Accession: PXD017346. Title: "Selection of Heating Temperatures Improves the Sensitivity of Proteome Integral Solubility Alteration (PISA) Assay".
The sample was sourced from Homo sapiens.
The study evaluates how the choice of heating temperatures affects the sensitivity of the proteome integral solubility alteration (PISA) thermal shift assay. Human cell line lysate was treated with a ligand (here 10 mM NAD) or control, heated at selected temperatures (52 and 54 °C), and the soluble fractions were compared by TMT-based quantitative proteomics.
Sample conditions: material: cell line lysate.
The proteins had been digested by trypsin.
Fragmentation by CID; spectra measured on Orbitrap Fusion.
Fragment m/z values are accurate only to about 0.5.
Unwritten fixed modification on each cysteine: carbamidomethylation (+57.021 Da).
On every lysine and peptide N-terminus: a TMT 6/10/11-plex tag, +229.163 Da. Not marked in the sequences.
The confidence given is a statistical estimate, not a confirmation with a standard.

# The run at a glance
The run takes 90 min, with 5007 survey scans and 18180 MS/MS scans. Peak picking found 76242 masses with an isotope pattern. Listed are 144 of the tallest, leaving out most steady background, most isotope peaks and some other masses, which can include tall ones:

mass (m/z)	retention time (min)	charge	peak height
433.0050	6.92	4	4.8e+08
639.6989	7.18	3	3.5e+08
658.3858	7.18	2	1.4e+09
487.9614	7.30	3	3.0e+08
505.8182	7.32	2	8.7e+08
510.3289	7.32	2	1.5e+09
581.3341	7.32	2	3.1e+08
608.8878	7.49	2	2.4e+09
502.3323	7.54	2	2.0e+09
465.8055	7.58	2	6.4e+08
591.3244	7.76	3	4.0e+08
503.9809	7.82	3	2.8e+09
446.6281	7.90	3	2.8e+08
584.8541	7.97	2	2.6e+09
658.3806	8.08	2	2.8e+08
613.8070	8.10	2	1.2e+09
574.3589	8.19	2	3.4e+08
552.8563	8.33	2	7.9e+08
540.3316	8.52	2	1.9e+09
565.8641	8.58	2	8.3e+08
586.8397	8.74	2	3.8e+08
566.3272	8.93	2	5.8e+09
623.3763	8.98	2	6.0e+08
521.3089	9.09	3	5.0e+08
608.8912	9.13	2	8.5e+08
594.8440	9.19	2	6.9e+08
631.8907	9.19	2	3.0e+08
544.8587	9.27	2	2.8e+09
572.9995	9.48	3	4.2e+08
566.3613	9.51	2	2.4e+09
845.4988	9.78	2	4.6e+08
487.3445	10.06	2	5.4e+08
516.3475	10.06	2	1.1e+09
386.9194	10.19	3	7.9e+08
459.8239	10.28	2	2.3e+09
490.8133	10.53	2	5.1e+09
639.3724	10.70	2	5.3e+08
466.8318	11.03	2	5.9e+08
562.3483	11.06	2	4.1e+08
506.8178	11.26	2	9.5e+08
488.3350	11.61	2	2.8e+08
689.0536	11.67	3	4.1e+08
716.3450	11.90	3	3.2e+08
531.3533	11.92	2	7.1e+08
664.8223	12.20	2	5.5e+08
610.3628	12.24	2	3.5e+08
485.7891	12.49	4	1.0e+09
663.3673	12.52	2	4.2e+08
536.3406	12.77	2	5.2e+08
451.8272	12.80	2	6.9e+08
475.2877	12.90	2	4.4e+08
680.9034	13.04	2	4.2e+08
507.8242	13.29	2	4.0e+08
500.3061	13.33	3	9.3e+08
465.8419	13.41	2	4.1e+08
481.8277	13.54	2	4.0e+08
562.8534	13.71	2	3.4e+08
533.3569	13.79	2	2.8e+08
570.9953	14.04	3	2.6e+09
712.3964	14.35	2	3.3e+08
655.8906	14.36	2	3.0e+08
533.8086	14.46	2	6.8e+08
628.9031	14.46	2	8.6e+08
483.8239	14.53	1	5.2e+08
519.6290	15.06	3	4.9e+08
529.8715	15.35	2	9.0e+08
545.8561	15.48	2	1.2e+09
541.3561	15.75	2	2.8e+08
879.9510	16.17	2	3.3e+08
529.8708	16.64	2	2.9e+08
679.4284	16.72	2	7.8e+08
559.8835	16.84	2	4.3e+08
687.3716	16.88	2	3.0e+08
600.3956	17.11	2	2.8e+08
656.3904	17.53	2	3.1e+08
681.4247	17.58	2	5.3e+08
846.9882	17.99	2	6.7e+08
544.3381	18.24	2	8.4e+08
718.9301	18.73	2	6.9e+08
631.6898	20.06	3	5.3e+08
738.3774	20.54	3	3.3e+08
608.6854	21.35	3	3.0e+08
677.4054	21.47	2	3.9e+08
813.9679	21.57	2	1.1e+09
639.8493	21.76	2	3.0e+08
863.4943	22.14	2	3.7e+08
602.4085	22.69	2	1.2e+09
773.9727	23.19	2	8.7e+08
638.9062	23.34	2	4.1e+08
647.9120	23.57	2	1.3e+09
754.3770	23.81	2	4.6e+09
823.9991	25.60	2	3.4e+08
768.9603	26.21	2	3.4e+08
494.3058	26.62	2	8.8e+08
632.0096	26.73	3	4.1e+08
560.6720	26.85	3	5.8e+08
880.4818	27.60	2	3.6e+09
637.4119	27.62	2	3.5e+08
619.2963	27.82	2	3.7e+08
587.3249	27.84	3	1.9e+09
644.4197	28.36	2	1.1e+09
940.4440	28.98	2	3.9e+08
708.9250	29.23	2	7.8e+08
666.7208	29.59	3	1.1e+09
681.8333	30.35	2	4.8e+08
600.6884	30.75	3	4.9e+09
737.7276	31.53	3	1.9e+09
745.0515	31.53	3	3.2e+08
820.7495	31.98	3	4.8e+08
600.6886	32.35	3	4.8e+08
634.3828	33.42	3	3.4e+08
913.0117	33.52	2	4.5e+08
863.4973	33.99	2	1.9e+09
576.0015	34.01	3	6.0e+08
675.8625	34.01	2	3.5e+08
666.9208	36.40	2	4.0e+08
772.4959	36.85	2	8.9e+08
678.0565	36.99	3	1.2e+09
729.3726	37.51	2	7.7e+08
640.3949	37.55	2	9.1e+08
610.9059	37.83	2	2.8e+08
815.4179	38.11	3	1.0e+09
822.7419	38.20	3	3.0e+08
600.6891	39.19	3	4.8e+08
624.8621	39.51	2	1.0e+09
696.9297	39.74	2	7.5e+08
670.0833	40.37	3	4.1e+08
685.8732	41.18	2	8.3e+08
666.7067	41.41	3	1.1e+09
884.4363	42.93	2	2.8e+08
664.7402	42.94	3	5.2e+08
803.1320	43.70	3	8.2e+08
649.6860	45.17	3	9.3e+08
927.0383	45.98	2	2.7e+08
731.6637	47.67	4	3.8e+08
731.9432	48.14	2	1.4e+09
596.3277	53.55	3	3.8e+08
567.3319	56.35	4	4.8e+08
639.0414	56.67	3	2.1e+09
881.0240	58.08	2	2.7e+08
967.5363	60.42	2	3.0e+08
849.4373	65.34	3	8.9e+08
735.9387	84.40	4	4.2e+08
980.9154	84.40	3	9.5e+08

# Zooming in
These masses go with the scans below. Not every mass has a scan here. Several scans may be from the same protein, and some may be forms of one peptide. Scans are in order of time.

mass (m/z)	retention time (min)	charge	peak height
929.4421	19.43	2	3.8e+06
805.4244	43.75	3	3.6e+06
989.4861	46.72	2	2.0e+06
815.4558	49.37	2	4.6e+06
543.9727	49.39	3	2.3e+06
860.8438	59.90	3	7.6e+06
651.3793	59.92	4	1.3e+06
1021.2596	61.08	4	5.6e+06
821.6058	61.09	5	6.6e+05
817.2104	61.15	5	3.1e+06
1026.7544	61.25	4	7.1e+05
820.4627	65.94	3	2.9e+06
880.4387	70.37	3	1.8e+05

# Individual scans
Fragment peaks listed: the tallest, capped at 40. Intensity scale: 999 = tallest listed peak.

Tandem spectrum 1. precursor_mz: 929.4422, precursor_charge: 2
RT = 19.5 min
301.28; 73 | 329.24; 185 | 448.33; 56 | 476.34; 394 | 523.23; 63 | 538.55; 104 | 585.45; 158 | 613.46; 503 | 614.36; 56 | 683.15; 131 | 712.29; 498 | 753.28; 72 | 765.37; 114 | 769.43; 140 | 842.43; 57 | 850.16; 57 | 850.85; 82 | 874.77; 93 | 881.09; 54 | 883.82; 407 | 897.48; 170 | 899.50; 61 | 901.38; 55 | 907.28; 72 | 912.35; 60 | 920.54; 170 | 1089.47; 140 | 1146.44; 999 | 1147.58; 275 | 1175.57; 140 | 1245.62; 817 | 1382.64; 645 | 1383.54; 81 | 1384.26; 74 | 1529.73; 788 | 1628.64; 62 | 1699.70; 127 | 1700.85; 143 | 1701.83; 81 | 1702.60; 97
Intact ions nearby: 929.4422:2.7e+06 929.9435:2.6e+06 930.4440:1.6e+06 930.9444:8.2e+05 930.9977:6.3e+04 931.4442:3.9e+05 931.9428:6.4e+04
Peak annotations: 301.28 -> a1; 329.24 -> b1; 448.33 -> a2; 476.34 -> b2; 523.23 -> y4; 585.45 -> a3; 613.46 -> b3; 614.36 -> b3 iso1; 683.15 -> y5; 712.29 -> b4; 765.37 -> y12(2+) or y6-17; 769.43 -> b5; 842.43 -> b12(2+); 901.38 -> a6; 912.35 -> y7-17; 920.54 -> prec-18(2+); 1089.47 -> y8; 1146.44 -> y9; 1147.58 -> y9 iso1; 1175.57 -> b8; 1245.62 -> y10; 1382.64 -> y11; 1383.54 -> y11 iso1; 1529.73 -> y12
What it could be:
* VFHVGCFVCSTCR (99%)
Protein: Thyroid receptor-interacting protein 6 (TRIP6, Q15654)

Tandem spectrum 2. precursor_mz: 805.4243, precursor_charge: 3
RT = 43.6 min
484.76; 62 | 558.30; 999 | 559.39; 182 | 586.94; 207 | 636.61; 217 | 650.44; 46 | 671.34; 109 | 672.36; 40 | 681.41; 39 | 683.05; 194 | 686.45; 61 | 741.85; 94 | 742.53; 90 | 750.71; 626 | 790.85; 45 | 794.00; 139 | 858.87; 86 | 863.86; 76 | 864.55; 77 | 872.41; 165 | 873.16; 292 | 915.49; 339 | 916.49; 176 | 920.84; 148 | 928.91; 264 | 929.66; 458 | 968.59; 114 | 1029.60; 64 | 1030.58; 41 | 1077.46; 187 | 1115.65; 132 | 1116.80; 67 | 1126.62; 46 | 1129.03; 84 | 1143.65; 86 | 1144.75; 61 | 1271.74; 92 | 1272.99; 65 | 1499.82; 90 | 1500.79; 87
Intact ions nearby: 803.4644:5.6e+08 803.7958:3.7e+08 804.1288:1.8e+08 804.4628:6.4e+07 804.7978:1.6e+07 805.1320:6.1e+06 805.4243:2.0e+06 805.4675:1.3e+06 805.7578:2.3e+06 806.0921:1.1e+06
Peak annotations: 484.76 -> b7(2+); 558.30 -> y5; 559.39 -> y5 iso1; 586.94 -> b9(2+); 636.61 -> b10(2+); 650.44 -> y12(2+); 671.34 -> y6; 672.36 -> y6 iso1; 686.45 -> b4; 750.71 -> b12(2+); 872.41 -> b14(2+); 915.49 -> y8; 916.49 -> y8 iso1; 928.91 -> b15(2+); 929.66 -> y17(2+); 968.59 -> b7; 1029.60 -> y9; 1030.58 -> y9 iso1; 1077.46 -> b18(2+); 1115.65 -> b8; 1116.80 -> b8 iso1; 1126.62 -> y10-17; 1143.65 -> y10; 1144.75 -> y10 iso1; 1271.74 -> b10; 1499.82 -> b12; 1500.79 -> b12 iso1
What it could be:
* VVEEPNAFGVNNPFLPQASR (90%)
Protein: N-acetylglucosamine-1-phosphotransferase subunit gamma (GNPTG, Q9UJJ9)

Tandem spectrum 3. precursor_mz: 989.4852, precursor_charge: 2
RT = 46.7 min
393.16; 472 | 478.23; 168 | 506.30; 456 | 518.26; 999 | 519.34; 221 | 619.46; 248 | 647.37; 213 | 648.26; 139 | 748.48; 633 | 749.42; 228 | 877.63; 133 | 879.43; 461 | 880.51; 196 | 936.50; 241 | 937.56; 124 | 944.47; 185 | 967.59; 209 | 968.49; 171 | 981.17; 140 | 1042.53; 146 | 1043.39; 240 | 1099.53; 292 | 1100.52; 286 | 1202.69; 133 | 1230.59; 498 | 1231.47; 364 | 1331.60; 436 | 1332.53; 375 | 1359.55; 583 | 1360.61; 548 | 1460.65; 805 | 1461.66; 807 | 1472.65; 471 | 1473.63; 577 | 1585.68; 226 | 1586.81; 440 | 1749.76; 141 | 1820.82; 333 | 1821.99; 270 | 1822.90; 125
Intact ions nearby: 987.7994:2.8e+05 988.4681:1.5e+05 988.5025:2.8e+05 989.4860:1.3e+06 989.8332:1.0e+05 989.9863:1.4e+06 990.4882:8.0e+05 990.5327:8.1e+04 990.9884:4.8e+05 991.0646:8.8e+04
Peak annotations: 393.16 -> b1; 478.23 -> a2; 506.30 -> b2; 518.26 -> y4; 519.34 -> y4 iso1; 619.46 -> b3; 647.37 -> y5; 748.48 -> b4; 749.42 -> b4 iso1; 879.43 -> b5; 880.51 -> b5 iso1; 936.50 -> y7; 937.56 -> y7 iso1; 1042.53 -> b6; 1099.53 -> y8; 1202.69 -> b7; 1230.59 -> y9; 1231.47 -> y9 iso1; 1331.60 -> b8; 1332.53 -> b8 iso1; 1359.55 -> y10; 1360.61 -> y10 iso1; 1460.65 -> b9; 1461.66 -> b9 iso1; 1472.65 -> y11; 1585.68 -> y12
What it could be:
* YILEMYCEEPFVR (99%)
Protein: Pseudouridylate synthase 1 homolog (PUS1, Q9Y606)

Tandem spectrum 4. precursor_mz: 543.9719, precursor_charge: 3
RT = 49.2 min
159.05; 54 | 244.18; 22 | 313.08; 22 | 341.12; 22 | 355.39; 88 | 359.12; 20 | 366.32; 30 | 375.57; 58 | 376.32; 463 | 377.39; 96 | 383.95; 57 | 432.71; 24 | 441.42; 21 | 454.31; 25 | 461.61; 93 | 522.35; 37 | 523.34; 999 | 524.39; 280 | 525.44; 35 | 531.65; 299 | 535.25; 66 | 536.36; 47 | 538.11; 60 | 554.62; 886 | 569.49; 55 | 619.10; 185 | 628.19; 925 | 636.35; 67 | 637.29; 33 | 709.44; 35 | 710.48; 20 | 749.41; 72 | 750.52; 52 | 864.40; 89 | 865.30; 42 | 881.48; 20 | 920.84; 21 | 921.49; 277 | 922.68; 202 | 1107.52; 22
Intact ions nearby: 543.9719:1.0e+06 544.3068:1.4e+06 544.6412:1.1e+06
Peak annotations: 159.05 -> Imm-W; 355.39 -> y3(2+); 366.32 -> b5-18(2+); 376.32 -> y1; 377.39 -> y1 iso1; 383.95 -> y4(2+); 441.42 -> y5(2+); 461.61 -> b7(2+); 523.34 -> y2; 524.39 -> y2 iso1; 535.25 -> b3; 538.11 -> prec-18(3+); 554.62 -> b8(2+); 619.10 -> b9-18(2+); 628.19 -> b9(2+); 636.35 -> b4; 637.29 -> b4 iso1; 709.44 -> y3; 710.48 -> y3 iso1; 864.40 -> b6 or y5-17; 881.48 -> y5; 921.49 -> b7; 922.68 -> b7 iso1; 1107.52 -> b8
What it could be:
* SAFTLDGWFK (99%)
Protein: Malonate--CoA ligase ACSF3, mitochondrial (ACSF3, Q4G176)

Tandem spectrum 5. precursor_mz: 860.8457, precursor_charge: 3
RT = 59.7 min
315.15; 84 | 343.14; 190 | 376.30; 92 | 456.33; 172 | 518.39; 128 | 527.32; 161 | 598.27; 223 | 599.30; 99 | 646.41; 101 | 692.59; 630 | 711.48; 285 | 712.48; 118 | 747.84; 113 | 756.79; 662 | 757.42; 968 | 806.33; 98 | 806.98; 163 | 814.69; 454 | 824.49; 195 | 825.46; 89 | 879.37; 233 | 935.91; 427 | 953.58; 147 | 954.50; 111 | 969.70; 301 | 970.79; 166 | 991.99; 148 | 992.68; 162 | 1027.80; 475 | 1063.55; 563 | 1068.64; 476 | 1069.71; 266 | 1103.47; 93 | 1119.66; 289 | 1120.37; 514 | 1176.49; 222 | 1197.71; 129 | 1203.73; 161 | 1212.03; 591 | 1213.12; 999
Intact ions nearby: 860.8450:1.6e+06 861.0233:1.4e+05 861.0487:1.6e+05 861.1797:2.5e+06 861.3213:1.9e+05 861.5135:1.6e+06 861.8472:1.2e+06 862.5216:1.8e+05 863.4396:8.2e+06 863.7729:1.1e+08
Peak annotations: 315.15 -> a1; 343.14 -> b1; 376.30 -> y1; 456.33 -> b2; 518.39 -> y3; 527.32 -> b3; 598.27 -> b4; 599.30 -> b4 iso1; 646.41 -> y4; 692.59 -> y12(2+); 711.48 -> b5; 712.48 -> b5 iso1; 757.42 -> y13(2+); 806.33 -> b14(2+); 814.69 -> y14(2+); 824.49 -> b6; 825.46 -> b6 iso1; 879.37 -> y15(2+); 935.91 -> y16(2+); 953.58 -> b7; 954.50 -> b7 iso1; 969.70 -> y7; 970.79 -> y7 iso1; 991.99 -> y17(2+); 1027.80 -> y18(2+); 1063.55 -> y19(2+); 1068.64 -> b8; 1069.71 -> b8 iso1; 1103.47 -> b20(2+); 1119.66 -> y20(2+); 1197.71 -> b9
What it could be:
* LLAALLEDEGGSGRPLLQAAK (99%)
Protein: Talin-1 (TLN1, Q9Y490)

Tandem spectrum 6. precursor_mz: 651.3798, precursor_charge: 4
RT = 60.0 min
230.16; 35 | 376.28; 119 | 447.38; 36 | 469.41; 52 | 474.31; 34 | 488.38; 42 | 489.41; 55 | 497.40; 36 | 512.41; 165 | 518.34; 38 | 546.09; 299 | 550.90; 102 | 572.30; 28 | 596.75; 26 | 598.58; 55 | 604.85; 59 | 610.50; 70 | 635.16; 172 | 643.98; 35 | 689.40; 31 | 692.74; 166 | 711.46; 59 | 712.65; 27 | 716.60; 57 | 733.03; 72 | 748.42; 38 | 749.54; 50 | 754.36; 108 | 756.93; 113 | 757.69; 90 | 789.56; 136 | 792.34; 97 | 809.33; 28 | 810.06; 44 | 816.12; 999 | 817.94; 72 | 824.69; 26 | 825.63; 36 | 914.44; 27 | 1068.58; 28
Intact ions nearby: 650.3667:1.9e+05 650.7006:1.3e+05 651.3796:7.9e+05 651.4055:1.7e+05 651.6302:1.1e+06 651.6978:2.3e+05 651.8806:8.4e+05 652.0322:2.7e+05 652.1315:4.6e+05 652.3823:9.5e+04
Peak annotations: no assignments
What it could be: none found

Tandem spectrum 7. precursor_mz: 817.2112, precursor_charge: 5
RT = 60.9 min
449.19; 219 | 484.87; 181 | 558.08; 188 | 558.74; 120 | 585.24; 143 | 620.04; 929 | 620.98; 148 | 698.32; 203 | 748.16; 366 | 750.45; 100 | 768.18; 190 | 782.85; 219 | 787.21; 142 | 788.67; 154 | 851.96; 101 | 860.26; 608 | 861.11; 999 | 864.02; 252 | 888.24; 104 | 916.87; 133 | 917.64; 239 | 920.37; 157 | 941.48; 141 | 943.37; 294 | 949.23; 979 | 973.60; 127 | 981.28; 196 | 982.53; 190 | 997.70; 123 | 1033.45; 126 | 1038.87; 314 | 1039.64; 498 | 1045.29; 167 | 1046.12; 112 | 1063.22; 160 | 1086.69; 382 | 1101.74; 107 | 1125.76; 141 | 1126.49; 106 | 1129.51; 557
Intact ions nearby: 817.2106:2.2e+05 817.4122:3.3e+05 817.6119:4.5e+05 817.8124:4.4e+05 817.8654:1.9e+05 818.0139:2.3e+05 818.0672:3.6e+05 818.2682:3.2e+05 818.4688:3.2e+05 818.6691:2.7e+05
Peak annotations: 585.24 -> b3; 620.04 -> b10(2+); 698.32 -> b4; 748.16 -> b13(2+); 949.23 -> y26(3+); 997.70 -> b18(2+); 1038.87 -> y29(3+); 1045.29 -> y18(2+); 1101.74 -> y19(2+); 1125.76 -> b20(2+)
What it could be:
* QNLLQAAGNVGQASGELLQQIGESDTDPHFQICASR (90%)
Protein: a variant or close relative of Talin-1 (TLN1, Q9Y490)

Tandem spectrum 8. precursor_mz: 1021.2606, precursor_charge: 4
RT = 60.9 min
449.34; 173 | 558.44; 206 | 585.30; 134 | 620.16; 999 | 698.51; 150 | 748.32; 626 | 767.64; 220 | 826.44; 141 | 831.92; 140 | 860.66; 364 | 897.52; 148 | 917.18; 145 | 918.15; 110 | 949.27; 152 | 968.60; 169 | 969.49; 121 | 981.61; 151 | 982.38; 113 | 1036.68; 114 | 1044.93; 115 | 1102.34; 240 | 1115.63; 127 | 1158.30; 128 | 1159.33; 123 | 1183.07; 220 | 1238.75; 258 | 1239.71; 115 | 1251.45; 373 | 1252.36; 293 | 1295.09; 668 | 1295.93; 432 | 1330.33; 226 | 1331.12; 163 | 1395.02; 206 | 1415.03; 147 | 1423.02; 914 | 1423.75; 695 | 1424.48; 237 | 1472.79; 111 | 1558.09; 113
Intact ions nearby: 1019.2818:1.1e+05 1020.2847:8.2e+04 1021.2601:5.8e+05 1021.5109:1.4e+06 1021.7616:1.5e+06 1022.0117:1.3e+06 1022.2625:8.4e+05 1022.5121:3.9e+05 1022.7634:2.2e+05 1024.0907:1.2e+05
Same neutral mass as scan 7, at another charge and at about the same time. The peaks in common include scan 7's b3, b4, b10(2+) and y18(2+).
Peak annotations: 449.34 -> b6(2+); 558.44 -> y9(2+); 585.30 -> b3; 620.16 -> b10(2+); 698.51 -> b4; 767.64 -> y13(2+); 826.44 -> b5; 831.92 -> y14(2+); 860.66 -> y15(2+); 897.52 -> b6; 917.18 -> y16(2+); 968.60 -> b7; 969.49 -> b7 iso1; 1044.93 -> y18(2+); 1115.63 -> y9; 1158.30 -> y20(2+); 1238.75 -> b10; 1239.71 -> b10 iso1; 1251.45 -> y22(2+); 1295.09 -> y23(2+); 1330.33 -> y24(2+); 1423.02 -> y26(2+); 1423.75 -> b12; 1558.09 -> y29(2+)
What it could be:
* QNLLQAAGNVGQASGELLQQIGESDTDPHFQICASR (99%)
Protein: a variant or close relative of Talin-1 (TLN1, Q9Y490)

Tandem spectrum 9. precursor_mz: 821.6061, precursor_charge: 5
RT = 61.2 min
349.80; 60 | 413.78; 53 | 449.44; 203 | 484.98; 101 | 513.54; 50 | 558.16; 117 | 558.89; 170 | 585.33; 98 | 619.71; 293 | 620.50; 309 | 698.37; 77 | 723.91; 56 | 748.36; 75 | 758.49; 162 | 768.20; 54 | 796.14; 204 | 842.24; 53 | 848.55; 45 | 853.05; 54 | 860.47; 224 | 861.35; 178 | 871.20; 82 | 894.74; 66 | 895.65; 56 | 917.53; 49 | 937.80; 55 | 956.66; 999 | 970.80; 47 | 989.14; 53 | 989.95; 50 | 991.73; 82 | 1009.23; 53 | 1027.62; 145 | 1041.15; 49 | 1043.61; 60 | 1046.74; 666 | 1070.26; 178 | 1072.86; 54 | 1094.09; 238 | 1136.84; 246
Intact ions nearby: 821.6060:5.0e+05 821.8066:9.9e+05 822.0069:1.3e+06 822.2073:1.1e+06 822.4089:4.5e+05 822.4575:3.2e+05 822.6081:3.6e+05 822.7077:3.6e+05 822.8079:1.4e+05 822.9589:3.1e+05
Peak annotations: 449.44 -> b6(2+); 484.98 -> b7(2+); 558.16 -> y9(2+); 585.33 -> b3; 698.37 -> b4; 723.91 -> y12(2+); 860.47 -> y15(2+); 1070.26 -> y30(3+); 1072.86 -> b19(2+); 1136.84 -> b20(2+)
What it could be:
* QNLLQAAGNVGQASGELLQQIGESDTDPHFQICASR with a sodium ion in place of a proton (+21.982 Da) (unlocalised) (40%)
* another sequence or form (60%)
Protein: a variant or close relative of Talin-1 (TLN1, Q9Y490), if the peptide is right

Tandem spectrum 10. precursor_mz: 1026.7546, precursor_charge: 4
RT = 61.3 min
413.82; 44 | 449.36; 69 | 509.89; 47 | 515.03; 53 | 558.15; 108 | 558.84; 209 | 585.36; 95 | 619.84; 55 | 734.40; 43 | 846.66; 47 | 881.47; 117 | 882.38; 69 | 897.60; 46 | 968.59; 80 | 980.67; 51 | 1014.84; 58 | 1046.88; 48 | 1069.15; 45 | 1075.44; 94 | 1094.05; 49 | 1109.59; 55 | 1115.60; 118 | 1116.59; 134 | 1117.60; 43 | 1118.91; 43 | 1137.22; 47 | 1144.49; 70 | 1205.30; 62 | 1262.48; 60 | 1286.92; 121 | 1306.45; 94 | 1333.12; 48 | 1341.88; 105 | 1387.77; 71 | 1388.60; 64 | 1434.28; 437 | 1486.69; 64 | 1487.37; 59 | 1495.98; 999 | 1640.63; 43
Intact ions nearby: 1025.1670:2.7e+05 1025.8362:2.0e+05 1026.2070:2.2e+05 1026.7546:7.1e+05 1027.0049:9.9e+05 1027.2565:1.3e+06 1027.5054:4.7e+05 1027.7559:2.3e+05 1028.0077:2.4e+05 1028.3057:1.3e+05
Peak annotations: 509.89 -> y8(2+); 558.15 -> y9(2+); 585.36 -> b3; 734.40 -> y6; 881.47 -> y7; 882.38 -> y7 iso1; 897.60 -> b6; 968.59 -> b7; 1115.60 -> y9; 1262.48 -> y22(2+)
What it could be:
* QNLLQAAGNVGQASGELLQQIGESDTDPHFQICASR with a sodium ion in place of a proton (+21.982 Da); the site is not settled (40%)
* another sequence or form (60%)
Protein: a variant or close relative of Talin-1 (TLN1, Q9Y490), if the peptide is right

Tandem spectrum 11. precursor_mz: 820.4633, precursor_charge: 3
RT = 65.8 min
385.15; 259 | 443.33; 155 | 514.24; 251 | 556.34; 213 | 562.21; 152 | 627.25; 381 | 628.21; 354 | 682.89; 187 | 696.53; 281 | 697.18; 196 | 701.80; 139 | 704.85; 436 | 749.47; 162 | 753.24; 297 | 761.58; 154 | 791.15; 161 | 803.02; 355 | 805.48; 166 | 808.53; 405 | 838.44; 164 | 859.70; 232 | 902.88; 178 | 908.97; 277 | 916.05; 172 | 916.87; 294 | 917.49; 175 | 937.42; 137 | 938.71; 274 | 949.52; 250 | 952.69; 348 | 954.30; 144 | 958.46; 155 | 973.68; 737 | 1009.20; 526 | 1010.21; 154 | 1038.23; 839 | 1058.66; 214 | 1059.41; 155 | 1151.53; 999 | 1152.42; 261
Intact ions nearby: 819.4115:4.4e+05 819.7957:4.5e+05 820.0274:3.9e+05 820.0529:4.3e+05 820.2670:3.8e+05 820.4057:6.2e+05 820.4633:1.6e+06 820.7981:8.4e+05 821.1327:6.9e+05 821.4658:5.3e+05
Peak annotations: 385.15 -> y3; 443.33 -> b2; 514.24 -> y4; 556.34 -> b3; 627.25 -> b4; 697.18 -> b11(2+); 701.80 -> y12(2+); 753.24 -> b12(2+); 803.02 -> b13(2+); 838.44 -> y7-17; 859.70 -> b14(2+) or y15-18(2+); 908.97 -> b15(2+); 916.87 -> y16(2+); 937.42 -> y8-17; 952.69 -> y17(2+); 954.30 -> y8; 958.46 -> b7; 973.68 -> b16(2+); 1009.20 -> y18(2+); 1038.23 -> b17(2+); 1058.66 -> y19(2+)
What it could be:
* NVLAPYAVPSELVLVEEIPR with a sodium ion in place of a proton (+21.982 Da) (unlocalised) (40%)
* another sequence or form (60%)
Protein: Malonate--CoA ligase ACSF3, mitochondrial (ACSF3, Q4G176), if the peptide is right

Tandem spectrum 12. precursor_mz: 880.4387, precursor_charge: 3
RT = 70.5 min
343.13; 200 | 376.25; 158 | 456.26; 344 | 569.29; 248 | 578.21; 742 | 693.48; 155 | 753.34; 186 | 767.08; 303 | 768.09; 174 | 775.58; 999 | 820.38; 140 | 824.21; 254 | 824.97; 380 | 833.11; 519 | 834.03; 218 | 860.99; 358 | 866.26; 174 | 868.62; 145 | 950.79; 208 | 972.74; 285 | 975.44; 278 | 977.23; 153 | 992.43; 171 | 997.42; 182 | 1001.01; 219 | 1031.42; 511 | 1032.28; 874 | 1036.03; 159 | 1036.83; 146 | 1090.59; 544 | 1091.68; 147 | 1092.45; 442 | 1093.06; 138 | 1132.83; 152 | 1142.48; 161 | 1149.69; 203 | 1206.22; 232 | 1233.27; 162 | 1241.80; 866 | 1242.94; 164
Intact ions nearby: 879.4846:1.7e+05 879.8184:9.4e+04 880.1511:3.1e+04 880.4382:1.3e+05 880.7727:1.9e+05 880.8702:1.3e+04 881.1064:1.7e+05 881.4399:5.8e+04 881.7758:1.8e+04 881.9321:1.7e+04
Peak annotations: no assignments
What it could be: no peptide assigned

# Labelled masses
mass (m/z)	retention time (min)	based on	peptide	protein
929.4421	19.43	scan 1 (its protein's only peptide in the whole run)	VFHVGCFVCSTCR	TRIP6 (rests on one peptide)
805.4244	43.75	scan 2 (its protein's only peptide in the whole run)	VVEEPNAFGVNNPFLPQASR	GNPTG (rests on one peptide)
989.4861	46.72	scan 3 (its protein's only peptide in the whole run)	YILEMYCEEPFVR	PUS1 (rests on one peptide)
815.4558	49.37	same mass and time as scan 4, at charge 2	SAFTLDGWFK	ACSF3
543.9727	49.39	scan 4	SAFTLDGWFK	ACSF3
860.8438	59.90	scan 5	LLAALLEDEGGSGRPLLQAAK	TLN1
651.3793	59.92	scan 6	unlabelled	-
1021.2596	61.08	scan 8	QNLLQAAGNVGQASGELLQQIGESDTDPHFQICASR	a variant or close relative of TLN1
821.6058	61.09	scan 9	QNLLQAAGNVGQASGELLQQIGESDTDPHFQICASR + a sodium ion in place of a proton (+21.982 Da) (site open) (only a guess)	a variant or close relative of TLN1, if the peptide is right
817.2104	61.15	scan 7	QNLLQAAGNVGQASGELLQQIGESDTDPHFQICASR	a variant or close relative of TLN1
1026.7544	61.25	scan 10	QNLLQAAGNVGQASGELLQQIGESDTDPHFQICASR with a sodium ion in place of a proton (+21.982 Da); the site is not settled (only a guess)	a variant or close relative of TLN1, if the peptide is right
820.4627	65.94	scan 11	NVLAPYAVPSELVLVEEIPR with a sodium ion in place of a proton (+21.982 Da); the site is not settled (only a guess)	ACSF3, if the peptide is right
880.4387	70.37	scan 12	unlabelled	-

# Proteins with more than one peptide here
- Scans 5, 7 and 8: 2 peptides of Talin-1 (TLN1, Q9Y490) or of its close relatives. Scans 9 and 10 may belong here too.